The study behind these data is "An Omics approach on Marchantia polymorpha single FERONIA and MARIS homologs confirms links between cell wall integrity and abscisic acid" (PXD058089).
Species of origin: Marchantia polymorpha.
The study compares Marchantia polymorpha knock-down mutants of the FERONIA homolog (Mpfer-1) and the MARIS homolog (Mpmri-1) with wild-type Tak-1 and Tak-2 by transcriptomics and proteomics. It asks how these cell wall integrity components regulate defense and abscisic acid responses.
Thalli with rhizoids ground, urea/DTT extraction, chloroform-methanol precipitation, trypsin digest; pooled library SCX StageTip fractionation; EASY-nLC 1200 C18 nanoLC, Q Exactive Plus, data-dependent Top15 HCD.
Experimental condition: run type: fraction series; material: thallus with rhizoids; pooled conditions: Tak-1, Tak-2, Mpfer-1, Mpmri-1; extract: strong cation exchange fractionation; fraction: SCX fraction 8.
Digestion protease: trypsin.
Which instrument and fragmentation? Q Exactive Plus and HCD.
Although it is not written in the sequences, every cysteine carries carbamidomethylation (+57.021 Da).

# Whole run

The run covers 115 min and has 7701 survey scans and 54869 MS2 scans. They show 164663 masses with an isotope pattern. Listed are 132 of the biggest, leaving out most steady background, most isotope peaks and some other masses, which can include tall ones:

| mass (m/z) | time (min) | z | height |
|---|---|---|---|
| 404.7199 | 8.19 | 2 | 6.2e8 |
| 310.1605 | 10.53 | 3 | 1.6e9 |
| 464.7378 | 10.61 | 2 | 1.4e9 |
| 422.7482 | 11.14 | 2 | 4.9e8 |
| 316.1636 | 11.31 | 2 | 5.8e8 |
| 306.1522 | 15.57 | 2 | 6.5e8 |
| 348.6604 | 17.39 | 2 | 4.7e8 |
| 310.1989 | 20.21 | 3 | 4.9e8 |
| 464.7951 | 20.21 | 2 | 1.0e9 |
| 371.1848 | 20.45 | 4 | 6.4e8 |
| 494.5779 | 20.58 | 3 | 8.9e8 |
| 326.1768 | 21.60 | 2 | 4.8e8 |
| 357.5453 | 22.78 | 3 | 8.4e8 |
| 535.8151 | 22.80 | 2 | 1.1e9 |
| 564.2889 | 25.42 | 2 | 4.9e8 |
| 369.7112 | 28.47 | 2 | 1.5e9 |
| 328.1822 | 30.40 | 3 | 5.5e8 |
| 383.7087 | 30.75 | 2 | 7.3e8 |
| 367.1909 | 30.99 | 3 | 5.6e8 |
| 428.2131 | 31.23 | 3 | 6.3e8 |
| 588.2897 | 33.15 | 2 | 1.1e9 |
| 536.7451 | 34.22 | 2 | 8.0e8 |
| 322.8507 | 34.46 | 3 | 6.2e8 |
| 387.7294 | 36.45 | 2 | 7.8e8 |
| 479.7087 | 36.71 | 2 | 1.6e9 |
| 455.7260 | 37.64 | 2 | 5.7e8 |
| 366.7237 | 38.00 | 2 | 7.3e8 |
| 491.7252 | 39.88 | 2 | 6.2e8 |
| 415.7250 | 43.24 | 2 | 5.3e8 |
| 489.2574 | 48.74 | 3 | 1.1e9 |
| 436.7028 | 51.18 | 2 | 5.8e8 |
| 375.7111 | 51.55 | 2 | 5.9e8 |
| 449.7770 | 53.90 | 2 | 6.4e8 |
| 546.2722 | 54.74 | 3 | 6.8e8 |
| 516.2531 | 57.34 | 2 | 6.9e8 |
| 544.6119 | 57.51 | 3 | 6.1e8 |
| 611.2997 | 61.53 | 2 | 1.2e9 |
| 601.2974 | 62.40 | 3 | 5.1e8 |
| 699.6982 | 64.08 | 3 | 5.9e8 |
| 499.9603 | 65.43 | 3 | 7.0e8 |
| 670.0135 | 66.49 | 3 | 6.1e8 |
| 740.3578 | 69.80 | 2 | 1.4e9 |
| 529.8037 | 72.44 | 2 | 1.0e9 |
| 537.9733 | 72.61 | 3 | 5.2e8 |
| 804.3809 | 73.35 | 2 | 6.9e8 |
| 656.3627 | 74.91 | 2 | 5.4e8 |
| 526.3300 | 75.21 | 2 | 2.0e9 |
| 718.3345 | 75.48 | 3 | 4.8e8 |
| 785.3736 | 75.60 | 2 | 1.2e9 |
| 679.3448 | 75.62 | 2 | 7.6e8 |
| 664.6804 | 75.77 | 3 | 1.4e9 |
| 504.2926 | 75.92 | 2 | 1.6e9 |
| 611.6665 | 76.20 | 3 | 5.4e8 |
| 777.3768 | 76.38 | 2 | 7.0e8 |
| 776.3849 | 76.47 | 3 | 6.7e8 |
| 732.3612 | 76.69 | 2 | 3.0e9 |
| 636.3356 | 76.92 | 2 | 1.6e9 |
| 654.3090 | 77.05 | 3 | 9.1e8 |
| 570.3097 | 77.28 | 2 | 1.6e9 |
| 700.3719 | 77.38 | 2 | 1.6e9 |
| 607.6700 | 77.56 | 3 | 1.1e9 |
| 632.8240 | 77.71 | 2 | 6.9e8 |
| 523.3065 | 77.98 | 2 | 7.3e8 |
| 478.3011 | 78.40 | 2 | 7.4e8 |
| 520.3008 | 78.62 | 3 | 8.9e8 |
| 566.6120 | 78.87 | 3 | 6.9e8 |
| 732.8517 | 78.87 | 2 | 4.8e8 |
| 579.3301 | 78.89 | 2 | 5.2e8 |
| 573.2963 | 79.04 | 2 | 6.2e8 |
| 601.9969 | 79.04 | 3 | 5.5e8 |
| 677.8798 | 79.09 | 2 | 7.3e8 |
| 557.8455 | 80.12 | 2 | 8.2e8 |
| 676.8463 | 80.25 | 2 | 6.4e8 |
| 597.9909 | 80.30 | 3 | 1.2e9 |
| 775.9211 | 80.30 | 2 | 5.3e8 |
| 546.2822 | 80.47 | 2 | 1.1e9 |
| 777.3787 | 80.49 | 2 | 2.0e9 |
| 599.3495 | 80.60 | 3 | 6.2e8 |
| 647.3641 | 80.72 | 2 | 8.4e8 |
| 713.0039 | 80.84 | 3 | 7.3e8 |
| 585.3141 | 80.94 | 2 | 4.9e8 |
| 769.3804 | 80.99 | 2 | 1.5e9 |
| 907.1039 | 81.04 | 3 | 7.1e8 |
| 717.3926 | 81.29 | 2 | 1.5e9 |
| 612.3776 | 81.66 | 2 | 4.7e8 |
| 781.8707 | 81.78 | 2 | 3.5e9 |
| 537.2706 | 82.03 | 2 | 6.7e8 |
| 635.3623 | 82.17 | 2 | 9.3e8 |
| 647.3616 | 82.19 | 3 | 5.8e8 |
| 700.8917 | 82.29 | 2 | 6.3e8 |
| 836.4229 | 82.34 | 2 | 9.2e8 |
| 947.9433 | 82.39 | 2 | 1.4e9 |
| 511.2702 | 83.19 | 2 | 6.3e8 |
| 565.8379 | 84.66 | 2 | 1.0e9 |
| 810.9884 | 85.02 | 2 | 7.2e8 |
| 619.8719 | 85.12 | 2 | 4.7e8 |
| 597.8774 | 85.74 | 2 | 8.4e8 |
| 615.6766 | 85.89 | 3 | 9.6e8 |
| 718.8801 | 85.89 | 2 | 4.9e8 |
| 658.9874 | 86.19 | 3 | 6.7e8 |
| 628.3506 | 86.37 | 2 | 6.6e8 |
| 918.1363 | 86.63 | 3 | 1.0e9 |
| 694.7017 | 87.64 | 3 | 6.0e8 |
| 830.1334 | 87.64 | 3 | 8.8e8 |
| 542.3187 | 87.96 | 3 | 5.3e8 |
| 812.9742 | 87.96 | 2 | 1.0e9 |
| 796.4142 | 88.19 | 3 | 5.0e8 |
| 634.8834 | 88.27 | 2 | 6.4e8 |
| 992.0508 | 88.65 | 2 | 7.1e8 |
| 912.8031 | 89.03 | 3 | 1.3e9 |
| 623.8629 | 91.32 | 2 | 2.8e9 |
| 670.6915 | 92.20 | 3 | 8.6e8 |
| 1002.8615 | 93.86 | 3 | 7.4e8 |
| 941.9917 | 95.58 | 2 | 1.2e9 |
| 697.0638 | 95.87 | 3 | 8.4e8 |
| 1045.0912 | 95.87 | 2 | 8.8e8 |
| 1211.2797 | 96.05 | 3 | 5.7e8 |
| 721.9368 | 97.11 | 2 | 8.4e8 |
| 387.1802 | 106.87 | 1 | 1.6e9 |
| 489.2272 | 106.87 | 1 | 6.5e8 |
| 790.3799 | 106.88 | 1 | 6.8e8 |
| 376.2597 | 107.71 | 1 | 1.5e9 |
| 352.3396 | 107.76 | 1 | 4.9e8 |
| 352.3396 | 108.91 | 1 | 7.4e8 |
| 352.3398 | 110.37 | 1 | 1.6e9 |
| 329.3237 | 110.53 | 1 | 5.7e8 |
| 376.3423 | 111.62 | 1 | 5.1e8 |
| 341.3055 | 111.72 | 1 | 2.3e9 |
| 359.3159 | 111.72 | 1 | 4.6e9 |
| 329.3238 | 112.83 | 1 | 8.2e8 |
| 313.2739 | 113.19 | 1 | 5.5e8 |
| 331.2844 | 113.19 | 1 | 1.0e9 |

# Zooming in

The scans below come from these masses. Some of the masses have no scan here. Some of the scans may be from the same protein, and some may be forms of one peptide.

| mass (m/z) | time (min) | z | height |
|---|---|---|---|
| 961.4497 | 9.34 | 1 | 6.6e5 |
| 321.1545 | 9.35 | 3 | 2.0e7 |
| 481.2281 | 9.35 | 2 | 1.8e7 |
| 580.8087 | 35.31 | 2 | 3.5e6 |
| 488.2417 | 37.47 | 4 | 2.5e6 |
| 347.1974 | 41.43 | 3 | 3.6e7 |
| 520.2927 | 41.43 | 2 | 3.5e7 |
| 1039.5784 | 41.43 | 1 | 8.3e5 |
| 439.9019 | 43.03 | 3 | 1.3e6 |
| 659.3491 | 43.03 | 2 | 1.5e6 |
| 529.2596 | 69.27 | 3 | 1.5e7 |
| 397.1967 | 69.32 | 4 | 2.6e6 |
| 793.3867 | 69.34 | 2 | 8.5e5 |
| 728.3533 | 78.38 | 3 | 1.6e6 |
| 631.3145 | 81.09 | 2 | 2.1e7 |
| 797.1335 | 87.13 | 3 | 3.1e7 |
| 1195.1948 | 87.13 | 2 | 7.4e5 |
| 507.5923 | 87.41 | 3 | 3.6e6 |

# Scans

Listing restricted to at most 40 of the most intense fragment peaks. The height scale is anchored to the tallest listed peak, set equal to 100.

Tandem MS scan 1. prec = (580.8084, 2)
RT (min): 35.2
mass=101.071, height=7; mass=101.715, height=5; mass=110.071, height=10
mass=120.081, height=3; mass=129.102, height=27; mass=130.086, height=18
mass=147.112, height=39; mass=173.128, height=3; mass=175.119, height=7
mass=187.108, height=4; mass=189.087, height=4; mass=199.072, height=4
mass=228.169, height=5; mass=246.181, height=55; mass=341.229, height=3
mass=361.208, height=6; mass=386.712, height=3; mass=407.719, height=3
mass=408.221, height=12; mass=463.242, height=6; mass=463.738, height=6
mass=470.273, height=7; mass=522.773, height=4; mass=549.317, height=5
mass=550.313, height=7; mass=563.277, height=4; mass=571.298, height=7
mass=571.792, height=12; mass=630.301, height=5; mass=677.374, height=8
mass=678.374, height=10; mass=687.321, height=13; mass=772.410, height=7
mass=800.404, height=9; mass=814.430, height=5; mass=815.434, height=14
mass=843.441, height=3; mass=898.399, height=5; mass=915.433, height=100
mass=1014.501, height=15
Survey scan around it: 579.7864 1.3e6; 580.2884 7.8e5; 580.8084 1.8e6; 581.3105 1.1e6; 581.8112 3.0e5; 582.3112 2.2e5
Proposed sequence: RAIECGIDVK
Reliability: 0.99
Ions assigned:
mass=101.071, height=7 "unassigned"; mass=101.715, height=5 "unassigned"; mass=110.071, height=10 "unassigned"
mass=120.081, height=3 "unassigned"; mass=129.102, height=27 "y1-H2O"; mass=130.086, height=18 "y1-NH3"
mass=147.112, height=39 "y1"; mass=173.128, height=3 "unassigned"; mass=175.119, height=7 "unassigned"
mass=187.108, height=4 "unassigned"; mass=189.087, height=4 "unassigned"; mass=199.072, height=4 "unassigned"
mass=228.169, height=5 "y2-H2O"; mass=246.181, height=55 "y2"; mass=341.229, height=3 "b3"
mass=361.208, height=6 "y3"; mass=386.712, height=3 "unassigned"; mass=407.719, height=3 "unassigned"
mass=408.221, height=12 "unassigned"; mass=463.242, height=6 "unassigned"; mass=463.738, height=6 "unassigned"
mass=470.273, height=7 "b4"; mass=522.773, height=4 "unassigned"; mass=549.317, height=5 "unassigned"
mass=550.313, height=7 "unassigned"; mass=563.277, height=4 "unassigned"; mass=571.298, height=7 "unassigned"
mass=571.792, height=12 "unassigned"; mass=630.301, height=5 "b5"; mass=677.374, height=8 "unassigned"
mass=678.374, height=10 "unassigned"; mass=687.321, height=13 "b6"; mass=772.410, height=7 "a7"
mass=800.404, height=9 "b7"; mass=814.430, height=5 "unassigned"; mass=815.434, height=14 "unassigned"
mass=843.441, height=3 "unassigned"; mass=898.399, height=5 "b8-NH3"; mass=915.433, height=100 "b8"
mass=1014.501, height=15 "b9"

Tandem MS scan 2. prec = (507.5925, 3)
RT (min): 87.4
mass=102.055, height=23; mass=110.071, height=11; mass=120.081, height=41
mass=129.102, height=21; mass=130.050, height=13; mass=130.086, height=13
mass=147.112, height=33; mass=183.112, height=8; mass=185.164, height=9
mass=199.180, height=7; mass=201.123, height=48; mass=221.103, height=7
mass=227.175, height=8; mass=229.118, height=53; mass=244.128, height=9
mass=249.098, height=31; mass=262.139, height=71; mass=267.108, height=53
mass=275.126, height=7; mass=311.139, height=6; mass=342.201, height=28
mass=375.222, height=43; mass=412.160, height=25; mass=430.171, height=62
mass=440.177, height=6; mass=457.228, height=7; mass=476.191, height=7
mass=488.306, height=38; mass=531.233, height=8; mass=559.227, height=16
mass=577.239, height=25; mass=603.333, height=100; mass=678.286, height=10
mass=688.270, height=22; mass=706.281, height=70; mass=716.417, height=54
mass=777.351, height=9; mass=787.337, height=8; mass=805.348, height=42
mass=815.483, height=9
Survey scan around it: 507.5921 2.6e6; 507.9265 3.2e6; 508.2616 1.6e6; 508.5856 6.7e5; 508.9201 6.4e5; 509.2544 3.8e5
Proposed sequence: EHYFEVIDLLDK
Reliability: 0.99
Ions assigned:
mass=102.055, height=23 "a1"; mass=110.071, height=11 "Imm-H"; mass=120.081, height=41 "Imm-F"
mass=129.102, height=21 "y1-H2O"; mass=130.050, height=13 "unassigned"; mass=130.086, height=13 "y1-NH3"
mass=147.112, height=33 "y1"; mass=183.112, height=8 "unassigned"; mass=185.164, height=9 "unassigned"
mass=199.180, height=7 "int(LL-CO)"; mass=201.123, height=48 "int(EV-CO)"; mass=221.103, height=7 "unassigned"
mass=227.175, height=8 "int(LL)"; mass=229.118, height=53 "int(EV)"; mass=244.128, height=9 "y2-H2O"
mass=249.098, height=31 "b2-H2O"; mass=262.139, height=71 "y2"; mass=267.108, height=53 "b2"
mass=275.126, height=7 "unassigned"; mass=311.139, height=6 "int(YF)"; mass=342.201, height=28 "int(EVI)"
mass=375.222, height=43 "y3"; mass=412.160, height=25 "b3-H2O"; mass=430.171, height=62 "b3"
mass=440.177, height=6 "int(YFE)"; mass=457.228, height=7 "int(EVID)"; mass=476.191, height=7 "unassigned"
mass=488.306, height=38 "y4"; mass=531.233, height=8 "unassigned"; mass=559.227, height=16 "b4-H2O"
mass=577.239, height=25 "b4"; mass=603.333, height=100 "y5"; mass=678.286, height=10 "a5"
mass=688.270, height=22 "b5-H2O"; mass=706.281, height=70 "b5"; mass=716.417, height=54 "y6"
mass=777.351, height=9 "a6"; mass=787.337, height=8 "b6-H2O"; mass=805.348, height=42 "b6"
mass=815.483, height=9 "y7"

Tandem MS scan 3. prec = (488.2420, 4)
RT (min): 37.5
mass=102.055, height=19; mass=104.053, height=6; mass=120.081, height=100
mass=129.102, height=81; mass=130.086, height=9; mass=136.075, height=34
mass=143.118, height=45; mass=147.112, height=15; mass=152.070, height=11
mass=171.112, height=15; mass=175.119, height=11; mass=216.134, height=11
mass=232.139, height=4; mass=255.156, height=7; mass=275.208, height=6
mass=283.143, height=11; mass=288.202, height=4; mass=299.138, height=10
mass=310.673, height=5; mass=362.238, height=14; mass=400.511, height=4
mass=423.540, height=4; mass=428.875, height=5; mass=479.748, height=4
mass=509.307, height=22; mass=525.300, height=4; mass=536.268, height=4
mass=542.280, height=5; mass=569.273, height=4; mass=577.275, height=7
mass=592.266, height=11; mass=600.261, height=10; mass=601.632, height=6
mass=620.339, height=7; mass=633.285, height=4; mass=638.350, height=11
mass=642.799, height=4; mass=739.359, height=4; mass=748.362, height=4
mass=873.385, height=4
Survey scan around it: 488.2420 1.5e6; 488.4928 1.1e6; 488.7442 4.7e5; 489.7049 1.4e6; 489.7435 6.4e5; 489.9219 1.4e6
Proposed sequence: none found

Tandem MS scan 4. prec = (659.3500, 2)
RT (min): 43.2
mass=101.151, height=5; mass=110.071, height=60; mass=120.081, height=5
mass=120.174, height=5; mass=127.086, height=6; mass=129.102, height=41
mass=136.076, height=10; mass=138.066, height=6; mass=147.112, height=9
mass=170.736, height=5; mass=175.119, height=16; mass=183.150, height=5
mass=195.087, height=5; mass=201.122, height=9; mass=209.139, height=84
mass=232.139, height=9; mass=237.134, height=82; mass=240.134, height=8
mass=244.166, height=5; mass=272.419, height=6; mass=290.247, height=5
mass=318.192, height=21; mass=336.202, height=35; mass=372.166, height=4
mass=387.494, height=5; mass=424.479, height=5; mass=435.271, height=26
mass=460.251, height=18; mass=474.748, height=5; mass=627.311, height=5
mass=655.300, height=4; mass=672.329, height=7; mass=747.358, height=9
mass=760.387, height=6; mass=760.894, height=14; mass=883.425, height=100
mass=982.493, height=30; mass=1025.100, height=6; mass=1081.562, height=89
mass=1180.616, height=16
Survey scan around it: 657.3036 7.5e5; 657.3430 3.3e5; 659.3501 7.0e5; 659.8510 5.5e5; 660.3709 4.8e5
Proposed sequence: HVVVPNPDVEGR
Reliability: 0.99
Ions assigned:
mass=101.151, height=5 "unassigned"; mass=110.071, height=60 "Imm-H"; mass=120.081, height=5 "unassigned"
mass=120.174, height=5 "unassigned"; mass=127.086, height=6 "unassigned"; mass=129.102, height=41 "unassigned"
mass=136.076, height=10 "unassigned"; mass=138.066, height=6 "unassigned"; mass=147.112, height=9 "unassigned"
mass=170.736, height=5 "unassigned"; mass=175.119, height=16 "y1"; mass=183.150, height=5 "unassigned"
mass=195.087, height=5 "unassigned"; mass=201.122, height=9 "unassigned"; mass=209.139, height=84 "a2"
mass=232.139, height=9 "y2"; mass=237.134, height=82 "b2"; mass=240.134, height=8 "unassigned"
mass=244.166, height=5 "unassigned"; mass=272.419, height=6 "unassigned"; mass=290.247, height=5 "unassigned"
mass=318.192, height=21 "b3-H2O"; mass=336.202, height=35 "b3"; mass=372.166, height=4 "unassigned"
mass=387.494, height=5 "unassigned"; mass=424.479, height=5 "unassigned"; mass=435.271, height=26 "b4"
mass=460.251, height=18 "y4"; mass=474.748, height=5 "unassigned"; mass=627.311, height=5 "unassigned"
mass=655.300, height=4 "y6-NH3"; mass=672.329, height=7 "y6"; mass=747.358, height=9 "unassigned"
mass=760.387, height=6 "unassigned"; mass=760.894, height=14 "unassigned"; mass=883.425, height=100 "y8"
mass=982.493, height=30 "y9"; mass=1025.100, height=6 "unassigned"; mass=1081.562, height=89 "y10"
mass=1180.616, height=16 "unassigned"

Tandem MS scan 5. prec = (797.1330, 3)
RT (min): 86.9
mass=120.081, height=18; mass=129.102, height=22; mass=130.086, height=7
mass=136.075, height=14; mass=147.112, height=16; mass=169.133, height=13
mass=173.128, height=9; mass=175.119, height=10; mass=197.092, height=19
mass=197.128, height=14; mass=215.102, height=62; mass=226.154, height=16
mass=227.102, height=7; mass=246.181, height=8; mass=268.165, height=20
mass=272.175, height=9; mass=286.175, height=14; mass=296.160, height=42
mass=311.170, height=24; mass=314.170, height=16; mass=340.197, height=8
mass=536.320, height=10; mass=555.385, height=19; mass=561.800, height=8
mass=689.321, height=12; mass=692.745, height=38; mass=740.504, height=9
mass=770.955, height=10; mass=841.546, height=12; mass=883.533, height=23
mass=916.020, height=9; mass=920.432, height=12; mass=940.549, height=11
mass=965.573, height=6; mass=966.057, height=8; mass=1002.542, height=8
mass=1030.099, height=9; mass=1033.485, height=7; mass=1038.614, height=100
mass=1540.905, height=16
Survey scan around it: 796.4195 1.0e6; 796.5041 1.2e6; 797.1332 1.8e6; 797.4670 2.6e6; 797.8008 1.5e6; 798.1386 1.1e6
Proposed sequence: [+42.0106]-ATVPVNPKPFLNDLTGKPVIVK
Reliability: 0.90
Ions assigned:
mass=120.081, height=18 "Imm-F"; mass=129.102, height=22 "y1-H2O"; mass=130.086, height=7 "y1-NH3"
mass=136.075, height=14 "unassigned"; mass=147.112, height=16 "y1"; mass=169.133, height=13 "int(VP-CO)"
mass=173.128, height=9 "unassigned"; mass=175.119, height=10 "unassigned"; mass=197.092, height=19 "b2-H2O"
mass=197.128, height=14 "int(VP)"; mass=215.102, height=62 "b2"; mass=226.154, height=16 "int(PK)"
mass=227.102, height=7 "unassigned"; mass=246.181, height=8 "y2"; mass=268.165, height=20 "unassigned"
mass=272.175, height=9 "unassigned"; mass=286.175, height=14 "a3"; mass=296.160, height=42 "b3-H2O"
mass=311.170, height=24 "int(PVN)"; mass=314.170, height=16 "b3"; mass=340.197, height=8 "int(NPK)"
mass=536.320, height=10 "int(PVNPK)"; mass=555.385, height=19 "y5"; mass=561.800, height=8 "unassigned"
mass=689.321, height=12 "unassigned"; mass=692.745, height=38 "y19+++"; mass=740.504, height=9 "y7"
mass=770.955, height=10 "y14++"; mass=841.546, height=12 "y8"; mass=883.533, height=23 "y16++"
mass=916.020, height=9 "unassigned"; mass=920.432, height=12 "unassigned"; mass=940.549, height=11 "y17++"
mass=965.573, height=6 "unassigned"; mass=966.057, height=8 "unassigned"; mass=1002.542, height=8 "unassigned"
mass=1030.099, height=9 "y19-NH3++"; mass=1033.485, height=7 "unassigned"; mass=1038.614, height=100 "y19++"
mass=1540.905, height=16 "y14"

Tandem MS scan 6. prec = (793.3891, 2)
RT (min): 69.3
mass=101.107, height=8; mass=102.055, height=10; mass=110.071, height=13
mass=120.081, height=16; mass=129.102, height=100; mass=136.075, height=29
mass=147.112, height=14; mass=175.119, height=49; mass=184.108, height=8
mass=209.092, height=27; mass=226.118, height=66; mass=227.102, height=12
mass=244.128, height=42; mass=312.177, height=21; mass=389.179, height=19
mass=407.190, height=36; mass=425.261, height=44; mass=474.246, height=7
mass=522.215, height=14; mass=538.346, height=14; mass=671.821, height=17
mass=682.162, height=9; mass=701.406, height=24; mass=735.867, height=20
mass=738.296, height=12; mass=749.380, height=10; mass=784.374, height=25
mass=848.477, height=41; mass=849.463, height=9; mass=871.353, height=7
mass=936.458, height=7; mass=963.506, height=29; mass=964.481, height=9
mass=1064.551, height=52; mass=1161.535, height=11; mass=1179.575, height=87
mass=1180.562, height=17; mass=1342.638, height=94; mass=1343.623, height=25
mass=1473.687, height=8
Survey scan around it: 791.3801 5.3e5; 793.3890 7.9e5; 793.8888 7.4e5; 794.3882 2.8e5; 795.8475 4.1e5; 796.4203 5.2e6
Proposed sequence: DKYDTDFYILHR
Reliability: 0.99
Ions assigned:
mass=101.107, height=8 "Imm-K"; mass=102.055, height=10 "unassigned"; mass=110.071, height=13 "Imm-H"
mass=120.081, height=16 "Imm-F"; mass=129.102, height=100 "unassigned"; mass=136.075, height=29 "Imm-Y"
mass=147.112, height=14 "unassigned"; mass=175.119, height=49 "y1"; mass=184.108, height=8 "unassigned"
mass=209.092, height=27 "unassigned"; mass=226.118, height=66 "b2-H2O"; mass=227.102, height=12 "b2-NH3"
mass=244.128, height=42 "b2"; mass=312.177, height=21 "y2"; mass=389.179, height=19 "b3-H2O"
mass=407.190, height=36 "b3"; mass=425.261, height=44 "y3"; mass=474.246, height=7 "unassigned"
mass=522.215, height=14 "b4"; mass=538.346, height=14 "y4"; mass=671.821, height=17 "y10++"
mass=682.162, height=9 "unassigned"; mass=701.406, height=24 "y5"; mass=735.867, height=20 "y11++"
mass=738.296, height=12 "b6"; mass=749.380, height=10 "unassigned"; mass=784.374, height=25 "precursor-H2O++"
mass=848.477, height=41 "y6"; mass=849.463, height=9 "unassigned"; mass=871.353, height=7 "unassigned"
mass=936.458, height=7 "unassigned"; mass=963.506, height=29 "y7"; mass=964.481, height=9 "unassigned"
mass=1064.551, height=52 "y8"; mass=1161.535, height=11 "unassigned"; mass=1179.575, height=87 "y9"
mass=1180.562, height=17 "unassigned"; mass=1342.638, height=94 "y10"; mass=1343.623, height=25 "unassigned"
mass=1473.687, height=8 "unassigned"

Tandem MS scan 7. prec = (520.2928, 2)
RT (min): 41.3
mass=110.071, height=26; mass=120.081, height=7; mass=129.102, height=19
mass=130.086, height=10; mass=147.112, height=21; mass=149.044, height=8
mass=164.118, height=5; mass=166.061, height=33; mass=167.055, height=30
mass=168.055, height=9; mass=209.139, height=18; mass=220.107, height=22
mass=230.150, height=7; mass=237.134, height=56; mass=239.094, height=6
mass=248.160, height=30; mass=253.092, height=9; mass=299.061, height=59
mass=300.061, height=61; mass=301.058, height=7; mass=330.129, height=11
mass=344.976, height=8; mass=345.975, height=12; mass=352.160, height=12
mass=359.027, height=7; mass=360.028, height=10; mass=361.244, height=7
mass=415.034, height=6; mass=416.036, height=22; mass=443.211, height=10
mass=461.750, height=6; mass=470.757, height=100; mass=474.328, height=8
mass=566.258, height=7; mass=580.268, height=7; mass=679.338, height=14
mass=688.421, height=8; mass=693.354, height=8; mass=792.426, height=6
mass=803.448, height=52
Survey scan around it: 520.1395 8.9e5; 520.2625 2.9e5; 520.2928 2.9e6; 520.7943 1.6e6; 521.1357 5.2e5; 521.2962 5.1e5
Proposed sequence: VHDVDLLTK
Reliability: 0.99
Ions assigned:
mass=110.071, height=26 "Imm-H"; mass=120.081, height=7 "unassigned"; mass=129.102, height=19 "y1-H2O"
mass=130.086, height=10 "y1-NH3"; mass=147.112, height=21 "y1"; mass=149.044, height=8 "unassigned"
mass=164.118, height=5 "unassigned"; mass=166.061, height=33 "unassigned"; mass=167.055, height=30 "unassigned"
mass=168.055, height=9 "unassigned"; mass=209.139, height=18 "a2"; mass=220.107, height=22 "unassigned"
mass=230.150, height=7 "y2-H2O"; mass=237.134, height=56 "b2"; mass=239.094, height=6 "unassigned"
mass=248.160, height=30 "y2"; mass=253.092, height=9 "int(HD)"; mass=299.061, height=59 "unassigned"
mass=300.061, height=61 "unassigned"; mass=301.058, height=7 "unassigned"; mass=330.129, height=11 "int(DVD)"
mass=344.976, height=8 "unassigned"; mass=345.975, height=12 "unassigned"; mass=352.160, height=12 "b3"
mass=359.027, height=7 "unassigned"; mass=360.028, height=10 "unassigned"; mass=361.244, height=7 "y3"
mass=415.034, height=6 "unassigned"; mass=416.036, height=22 "unassigned"; mass=443.211, height=10 "int(DVDL)"
mass=461.750, height=6 "y8-H2O++"; mass=470.757, height=100 "y8++"; mass=474.328, height=8 "y4"
mass=566.258, height=7 "b5"; mass=580.268, height=7 "unassigned"; mass=679.338, height=14 "b6"
mass=688.421, height=8 "y6"; mass=693.354, height=8 "unassigned"; mass=792.426, height=6 "b7"
mass=803.448, height=52 "y7"

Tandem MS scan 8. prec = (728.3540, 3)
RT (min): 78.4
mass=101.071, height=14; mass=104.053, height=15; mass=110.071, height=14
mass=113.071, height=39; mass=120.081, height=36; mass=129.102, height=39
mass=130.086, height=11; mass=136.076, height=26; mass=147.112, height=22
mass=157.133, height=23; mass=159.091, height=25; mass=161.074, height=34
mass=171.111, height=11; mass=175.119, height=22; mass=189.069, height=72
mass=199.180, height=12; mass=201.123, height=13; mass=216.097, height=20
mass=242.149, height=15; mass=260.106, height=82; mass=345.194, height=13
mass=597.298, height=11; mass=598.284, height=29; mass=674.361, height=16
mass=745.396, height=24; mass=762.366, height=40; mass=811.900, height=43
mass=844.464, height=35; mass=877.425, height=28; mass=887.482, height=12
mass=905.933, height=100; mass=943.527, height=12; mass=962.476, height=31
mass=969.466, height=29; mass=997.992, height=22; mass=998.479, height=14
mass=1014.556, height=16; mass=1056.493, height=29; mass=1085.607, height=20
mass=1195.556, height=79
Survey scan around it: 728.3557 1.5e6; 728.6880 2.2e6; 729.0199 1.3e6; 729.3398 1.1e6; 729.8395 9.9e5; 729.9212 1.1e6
Proposed sequence: GMALGMVSQLPEKDETSFSR
Reliability: 0.99
Ions assigned:
mass=101.071, height=14 "Imm-Q"; mass=104.053, height=15 "Imm-M"; mass=110.071, height=14 "unassigned"
mass=113.071, height=39 "unassigned"; mass=120.081, height=36 "Imm-F"; mass=129.102, height=39 "unassigned"
mass=130.086, height=11 "unassigned"; mass=136.076, height=26 "unassigned"; mass=147.112, height=22 "unassigned"
mass=157.133, height=23 "unassigned"; mass=159.091, height=25 "unassigned"; mass=161.074, height=34 "a2"
mass=171.111, height=11 "int(LG)"; mass=175.119, height=22 "y1"; mass=189.069, height=72 "b2"
mass=199.180, height=12 "unassigned"; mass=201.123, height=13 "unassigned"; mass=216.097, height=20 "int(SQ)"
mass=242.149, height=15 "int(QL)"; mass=260.106, height=82 "b3"; mass=345.194, height=13 "unassigned"
mass=597.298, height=11 "y5"; mass=598.284, height=29 "y10++"; mass=674.361, height=16 "unassigned"
mass=745.396, height=24 "unassigned"; mass=762.366, height=40 "y13++"; mass=811.900, height=43 "y14++"
mass=844.464, height=35 "unassigned"; mass=877.425, height=28 "y15++"; mass=887.482, height=12 "unassigned"
mass=905.933, height=100 "y16++"; mass=943.527, height=12 "unassigned"; mass=962.476, height=31 "y17++"
mass=969.466, height=29 "y8"; mass=997.992, height=22 "y18++"; mass=998.479, height=14 "unassigned"
mass=1014.556, height=16 "unassigned"; mass=1056.493, height=29 "unassigned"; mass=1085.607, height=20 "unassigned"
mass=1195.556, height=79 "y10"

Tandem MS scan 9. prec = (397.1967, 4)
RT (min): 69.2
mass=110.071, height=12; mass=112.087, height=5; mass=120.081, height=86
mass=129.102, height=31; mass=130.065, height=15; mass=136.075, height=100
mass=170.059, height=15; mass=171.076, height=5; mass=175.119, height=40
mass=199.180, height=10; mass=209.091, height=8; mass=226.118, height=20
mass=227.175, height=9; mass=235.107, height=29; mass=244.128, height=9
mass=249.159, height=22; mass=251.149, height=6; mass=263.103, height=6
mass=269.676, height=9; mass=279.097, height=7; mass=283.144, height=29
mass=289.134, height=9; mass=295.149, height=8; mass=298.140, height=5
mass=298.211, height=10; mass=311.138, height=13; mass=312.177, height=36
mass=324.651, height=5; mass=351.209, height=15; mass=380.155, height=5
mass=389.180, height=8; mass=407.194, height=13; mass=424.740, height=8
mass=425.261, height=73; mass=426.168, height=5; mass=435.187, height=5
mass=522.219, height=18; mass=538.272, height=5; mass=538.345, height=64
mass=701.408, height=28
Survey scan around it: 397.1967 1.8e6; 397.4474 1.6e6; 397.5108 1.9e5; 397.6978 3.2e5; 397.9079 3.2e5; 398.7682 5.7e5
Same neutral mass as scan 6, in a different charge state and at about the same time. The peaks in common include scan 6's b2, b3, b4, y1, y2, y3, y4 and y5.
Proposed sequence: DKYDTDFYILHR
Reliability: 0.98
Ions assigned:
mass=110.071, height=12 "Imm-H"; mass=112.087, height=5 "Imm-R-NH3"; mass=120.081, height=86 "Imm-F"
mass=129.102, height=31 "unassigned"; mass=130.065, height=15 "unassigned"; mass=136.075, height=100 "Imm-Y"
mass=170.059, height=15 "unassigned"; mass=171.076, height=5 "unassigned"; mass=175.119, height=40 "y1"
mass=199.180, height=10 "int(IL-CO)"; mass=209.091, height=8 "unassigned"; mass=226.118, height=20 "b2-H2O"
mass=227.175, height=9 "int(IL)"; mass=235.107, height=29 "int(DF-CO)"; mass=244.128, height=9 "b2"
mass=249.159, height=22 "unassigned"; mass=251.149, height=6 "int(LH)"; mass=263.103, height=6 "int(DF)"
mass=269.676, height=9 "y4++"; mass=279.097, height=7 "int(YD)"; mass=283.144, height=29 "int(FY-CO)"
mass=289.134, height=9 "unassigned"; mass=295.149, height=8 "y2-NH3"; mass=298.140, height=5 "unassigned"
mass=298.211, height=10 "unassigned"; mass=311.138, height=13 "int(FY)"; mass=312.177, height=36 "y2"
mass=324.651, height=5 "unassigned"; mass=351.209, height=15 "y5++"; mass=380.155, height=5 "unassigned"
mass=389.180, height=8 "b3-H2O"; mass=407.194, height=13 "b3"; mass=424.740, height=8 "y6++"
mass=425.261, height=73 "y3"; mass=426.168, height=5 "int(DFY)"; mass=435.187, height=5 "unassigned"
mass=522.219, height=18 "b4"; mass=538.272, height=5 "unassigned"; mass=538.345, height=64 "y4"
mass=701.408, height=28 "y5"

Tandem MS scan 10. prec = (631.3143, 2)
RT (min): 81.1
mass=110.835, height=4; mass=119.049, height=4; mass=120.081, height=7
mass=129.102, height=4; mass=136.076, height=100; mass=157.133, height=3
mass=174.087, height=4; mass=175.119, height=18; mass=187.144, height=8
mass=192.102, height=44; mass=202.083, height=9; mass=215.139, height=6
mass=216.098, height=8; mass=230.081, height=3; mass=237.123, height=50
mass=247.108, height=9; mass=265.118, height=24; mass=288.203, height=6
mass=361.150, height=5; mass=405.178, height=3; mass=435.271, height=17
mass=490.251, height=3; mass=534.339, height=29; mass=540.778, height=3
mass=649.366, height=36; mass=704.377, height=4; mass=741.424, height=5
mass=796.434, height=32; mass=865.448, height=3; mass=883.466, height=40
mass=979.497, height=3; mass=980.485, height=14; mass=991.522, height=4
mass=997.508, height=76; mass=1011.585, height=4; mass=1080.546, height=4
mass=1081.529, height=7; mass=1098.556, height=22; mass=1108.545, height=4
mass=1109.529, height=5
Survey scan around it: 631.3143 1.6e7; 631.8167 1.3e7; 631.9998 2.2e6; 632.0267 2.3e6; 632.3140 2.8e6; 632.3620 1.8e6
Proposed sequence: YTNSFDVFIR
Reliability: 0.99
Ions assigned:
mass=110.835, height=4 "unassigned"; mass=119.049, height=4 "unassigned"; mass=120.081, height=7 "Imm-F"
mass=129.102, height=4 "unassigned"; mass=136.076, height=100 "Imm-Y"; mass=157.133, height=3 "unassigned"
mass=174.087, height=4 "int(NS-CO)"; mass=175.119, height=18 "y1"; mass=187.144, height=8 "unassigned"
mass=192.102, height=44 "unassigned"; mass=202.083, height=9 "int(NS)"; mass=215.139, height=6 "unassigned"
mass=216.098, height=8 "int(TN)"; mass=230.081, height=3 "unassigned"; mass=237.123, height=50 "a2"
mass=247.108, height=9 "b2-H2O"; mass=265.118, height=24 "b2"; mass=288.203, height=6 "y2"
mass=361.150, height=5 "b3-H2O"; mass=405.178, height=3 "unassigned"; mass=435.271, height=17 "y3"
mass=490.251, height=3 "y8-H2O++"; mass=534.339, height=29 "y4"; mass=540.778, height=3 "y9-H2O++"
mass=649.366, height=36 "y5"; mass=704.377, height=4 "unassigned"; mass=741.424, height=5 "unassigned"
mass=796.434, height=32 "y6"; mass=865.448, height=3 "y7-H2O"; mass=883.466, height=40 "y7"
mass=979.497, height=3 "y8-H2O"; mass=980.485, height=14 "y8-NH3"; mass=991.522, height=4 "unassigned"
mass=997.508, height=76 "y8"; mass=1011.585, height=4 "unassigned"; mass=1080.546, height=4 "y9-H2O"
mass=1081.529, height=7 "y9-NH3"; mass=1098.556, height=22 "y9"; mass=1108.545, height=4 "unassigned"
mass=1109.529, height=5 "unassigned"

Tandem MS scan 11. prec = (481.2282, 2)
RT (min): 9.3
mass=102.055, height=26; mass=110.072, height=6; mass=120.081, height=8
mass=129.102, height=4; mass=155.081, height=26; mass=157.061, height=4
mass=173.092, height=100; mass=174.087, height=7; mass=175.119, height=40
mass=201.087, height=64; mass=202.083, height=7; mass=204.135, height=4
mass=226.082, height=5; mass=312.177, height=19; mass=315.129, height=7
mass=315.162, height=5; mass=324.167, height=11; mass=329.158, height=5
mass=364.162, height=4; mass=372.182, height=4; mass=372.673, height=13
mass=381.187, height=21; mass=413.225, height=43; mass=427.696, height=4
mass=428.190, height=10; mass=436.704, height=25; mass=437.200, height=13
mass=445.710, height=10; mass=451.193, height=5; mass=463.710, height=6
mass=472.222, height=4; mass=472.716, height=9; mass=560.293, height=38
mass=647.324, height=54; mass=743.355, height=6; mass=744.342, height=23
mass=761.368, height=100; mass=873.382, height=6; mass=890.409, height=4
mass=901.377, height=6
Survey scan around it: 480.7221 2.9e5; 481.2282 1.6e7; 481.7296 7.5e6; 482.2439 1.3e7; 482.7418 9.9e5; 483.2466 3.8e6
Proposed sequence: AENSFTHR
Reliability: 0.99
Ions assigned:
mass=102.055, height=26 "Imm-E"; mass=110.072, height=6 "Imm-H"; mass=120.081, height=8 "Imm-F"
mass=129.102, height=4 "unassigned"; mass=155.081, height=26 "unassigned"; mass=157.061, height=4 "unassigned"
mass=173.092, height=100 "a2"; mass=174.087, height=7 "int(NS-CO)"; mass=175.119, height=40 "y1"
mass=201.087, height=64 "b2"; mass=202.083, height=7 "int(NS)"; mass=204.135, height=4 "unassigned"
mass=226.082, height=5 "unassigned"; mass=312.177, height=19 "y2"; mass=315.129, height=7 "b3"
mass=315.162, height=5 "y5-H2O++"; mass=324.167, height=11 "y5++"; mass=329.158, height=5 "unassigned"
mass=364.162, height=4 "unassigned"; mass=372.182, height=4 "y6-H2O++"; mass=372.673, height=13 "y6-NH3++"
mass=381.187, height=21 "y6++"; mass=413.225, height=43 "y3"; mass=427.696, height=4 "unassigned"
mass=428.190, height=10 "unassigned"; mass=436.704, height=25 "y7-H2O++"; mass=437.200, height=13 "y7-NH3++"
mass=445.710, height=10 "y7++"; mass=451.193, height=5 "unassigned"; mass=463.710, height=6 "unassigned"
mass=472.222, height=4 "precursor-H2O++"; mass=472.716, height=9 "precursor-NH3++"; mass=560.293, height=38 "y4"
mass=647.324, height=54 "y5"; mass=743.355, height=6 "y6-H2O"; mass=744.342, height=23 "y6-NH3"
mass=761.368, height=100 "y6"; mass=873.382, height=6 "y7-NH3"; mass=890.409, height=4 "y7"
mass=901.377, height=6 "unassigned"

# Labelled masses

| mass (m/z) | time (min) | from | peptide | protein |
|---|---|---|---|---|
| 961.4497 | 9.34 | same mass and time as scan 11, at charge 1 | AENSFTHR | aspartate--tRNA ligase (A0AAF6B867) |
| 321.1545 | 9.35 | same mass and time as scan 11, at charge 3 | AENSFTHR | aspartate--tRNA ligase (A0AAF6B867) |
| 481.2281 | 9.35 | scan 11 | AENSFTHR | aspartate--tRNA ligase (A0AAF6B867) |
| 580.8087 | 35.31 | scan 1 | RAIECGIDVK | aspartate--tRNA ligase (A0AAF6B867) |
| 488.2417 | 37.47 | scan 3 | unassigned | - |
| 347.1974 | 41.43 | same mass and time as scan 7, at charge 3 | VHDVDLLTK | aspartate--tRNA ligase (A0AAF6B867) |
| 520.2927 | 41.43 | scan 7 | VHDVDLLTK | aspartate--tRNA ligase (A0AAF6B867) |
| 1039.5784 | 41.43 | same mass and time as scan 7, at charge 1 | VHDVDLLTK | aspartate--tRNA ligase (A0AAF6B867) |
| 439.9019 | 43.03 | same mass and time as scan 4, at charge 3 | HVVVPNPDVEGR | AAA+ ATPase domain-containing protein (A0A176VWA3) |
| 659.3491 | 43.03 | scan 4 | HVVVPNPDVEGR | AAA+ ATPase domain-containing protein (A0A176VWA3) |
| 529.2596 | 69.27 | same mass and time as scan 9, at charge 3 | DKYDTDFYILHR | aspartate--tRNA ligase (A0AAF6B867) |
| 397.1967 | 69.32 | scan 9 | DKYDTDFYILHR | aspartate--tRNA ligase (A0AAF6B867) |
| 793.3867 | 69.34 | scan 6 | DKYDTDFYILHR | aspartate--tRNA ligase (A0AAF6B867) |
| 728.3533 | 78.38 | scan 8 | GMALGMVSQLPEKDETSFSR | AAA+ ATPase domain-containing protein (A0A176VWA3) |
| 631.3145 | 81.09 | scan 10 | YTNSFDVFIR | aspartate--tRNA ligase (A0AAF6B867) |
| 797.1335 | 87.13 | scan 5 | [+42.0106]-ATVPVNPKPFLNDLTGKPVIVK | Sm protein F (A0A176VZF1) |
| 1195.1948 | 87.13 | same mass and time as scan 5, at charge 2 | [+42.0106]-ATVPVNPKPFLNDLTGKPVIVK | Sm protein F (A0A176VZF1) |
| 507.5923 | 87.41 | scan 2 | EHYFEVIDLLDK | aspartate--tRNA ligase (A0AAF6B867) |

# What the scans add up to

- Scans 1, 2, 6, 7, 9, 10 and 11: 6 peptides of aspartate--tRNA ligase (Mp_4g09670, A0AAF6B867). These scans cover residues 317-324, 340-351, 425-436, 455-464 and 475-493 of its 544 residues.
- Scans 4 and 8: 2 peptides of AAA+ ATPase domain-containing protein (AXG93_2752s1710, A0A176VWA3). These scans cover residues 406-417 and 530-549 of its 725 residues.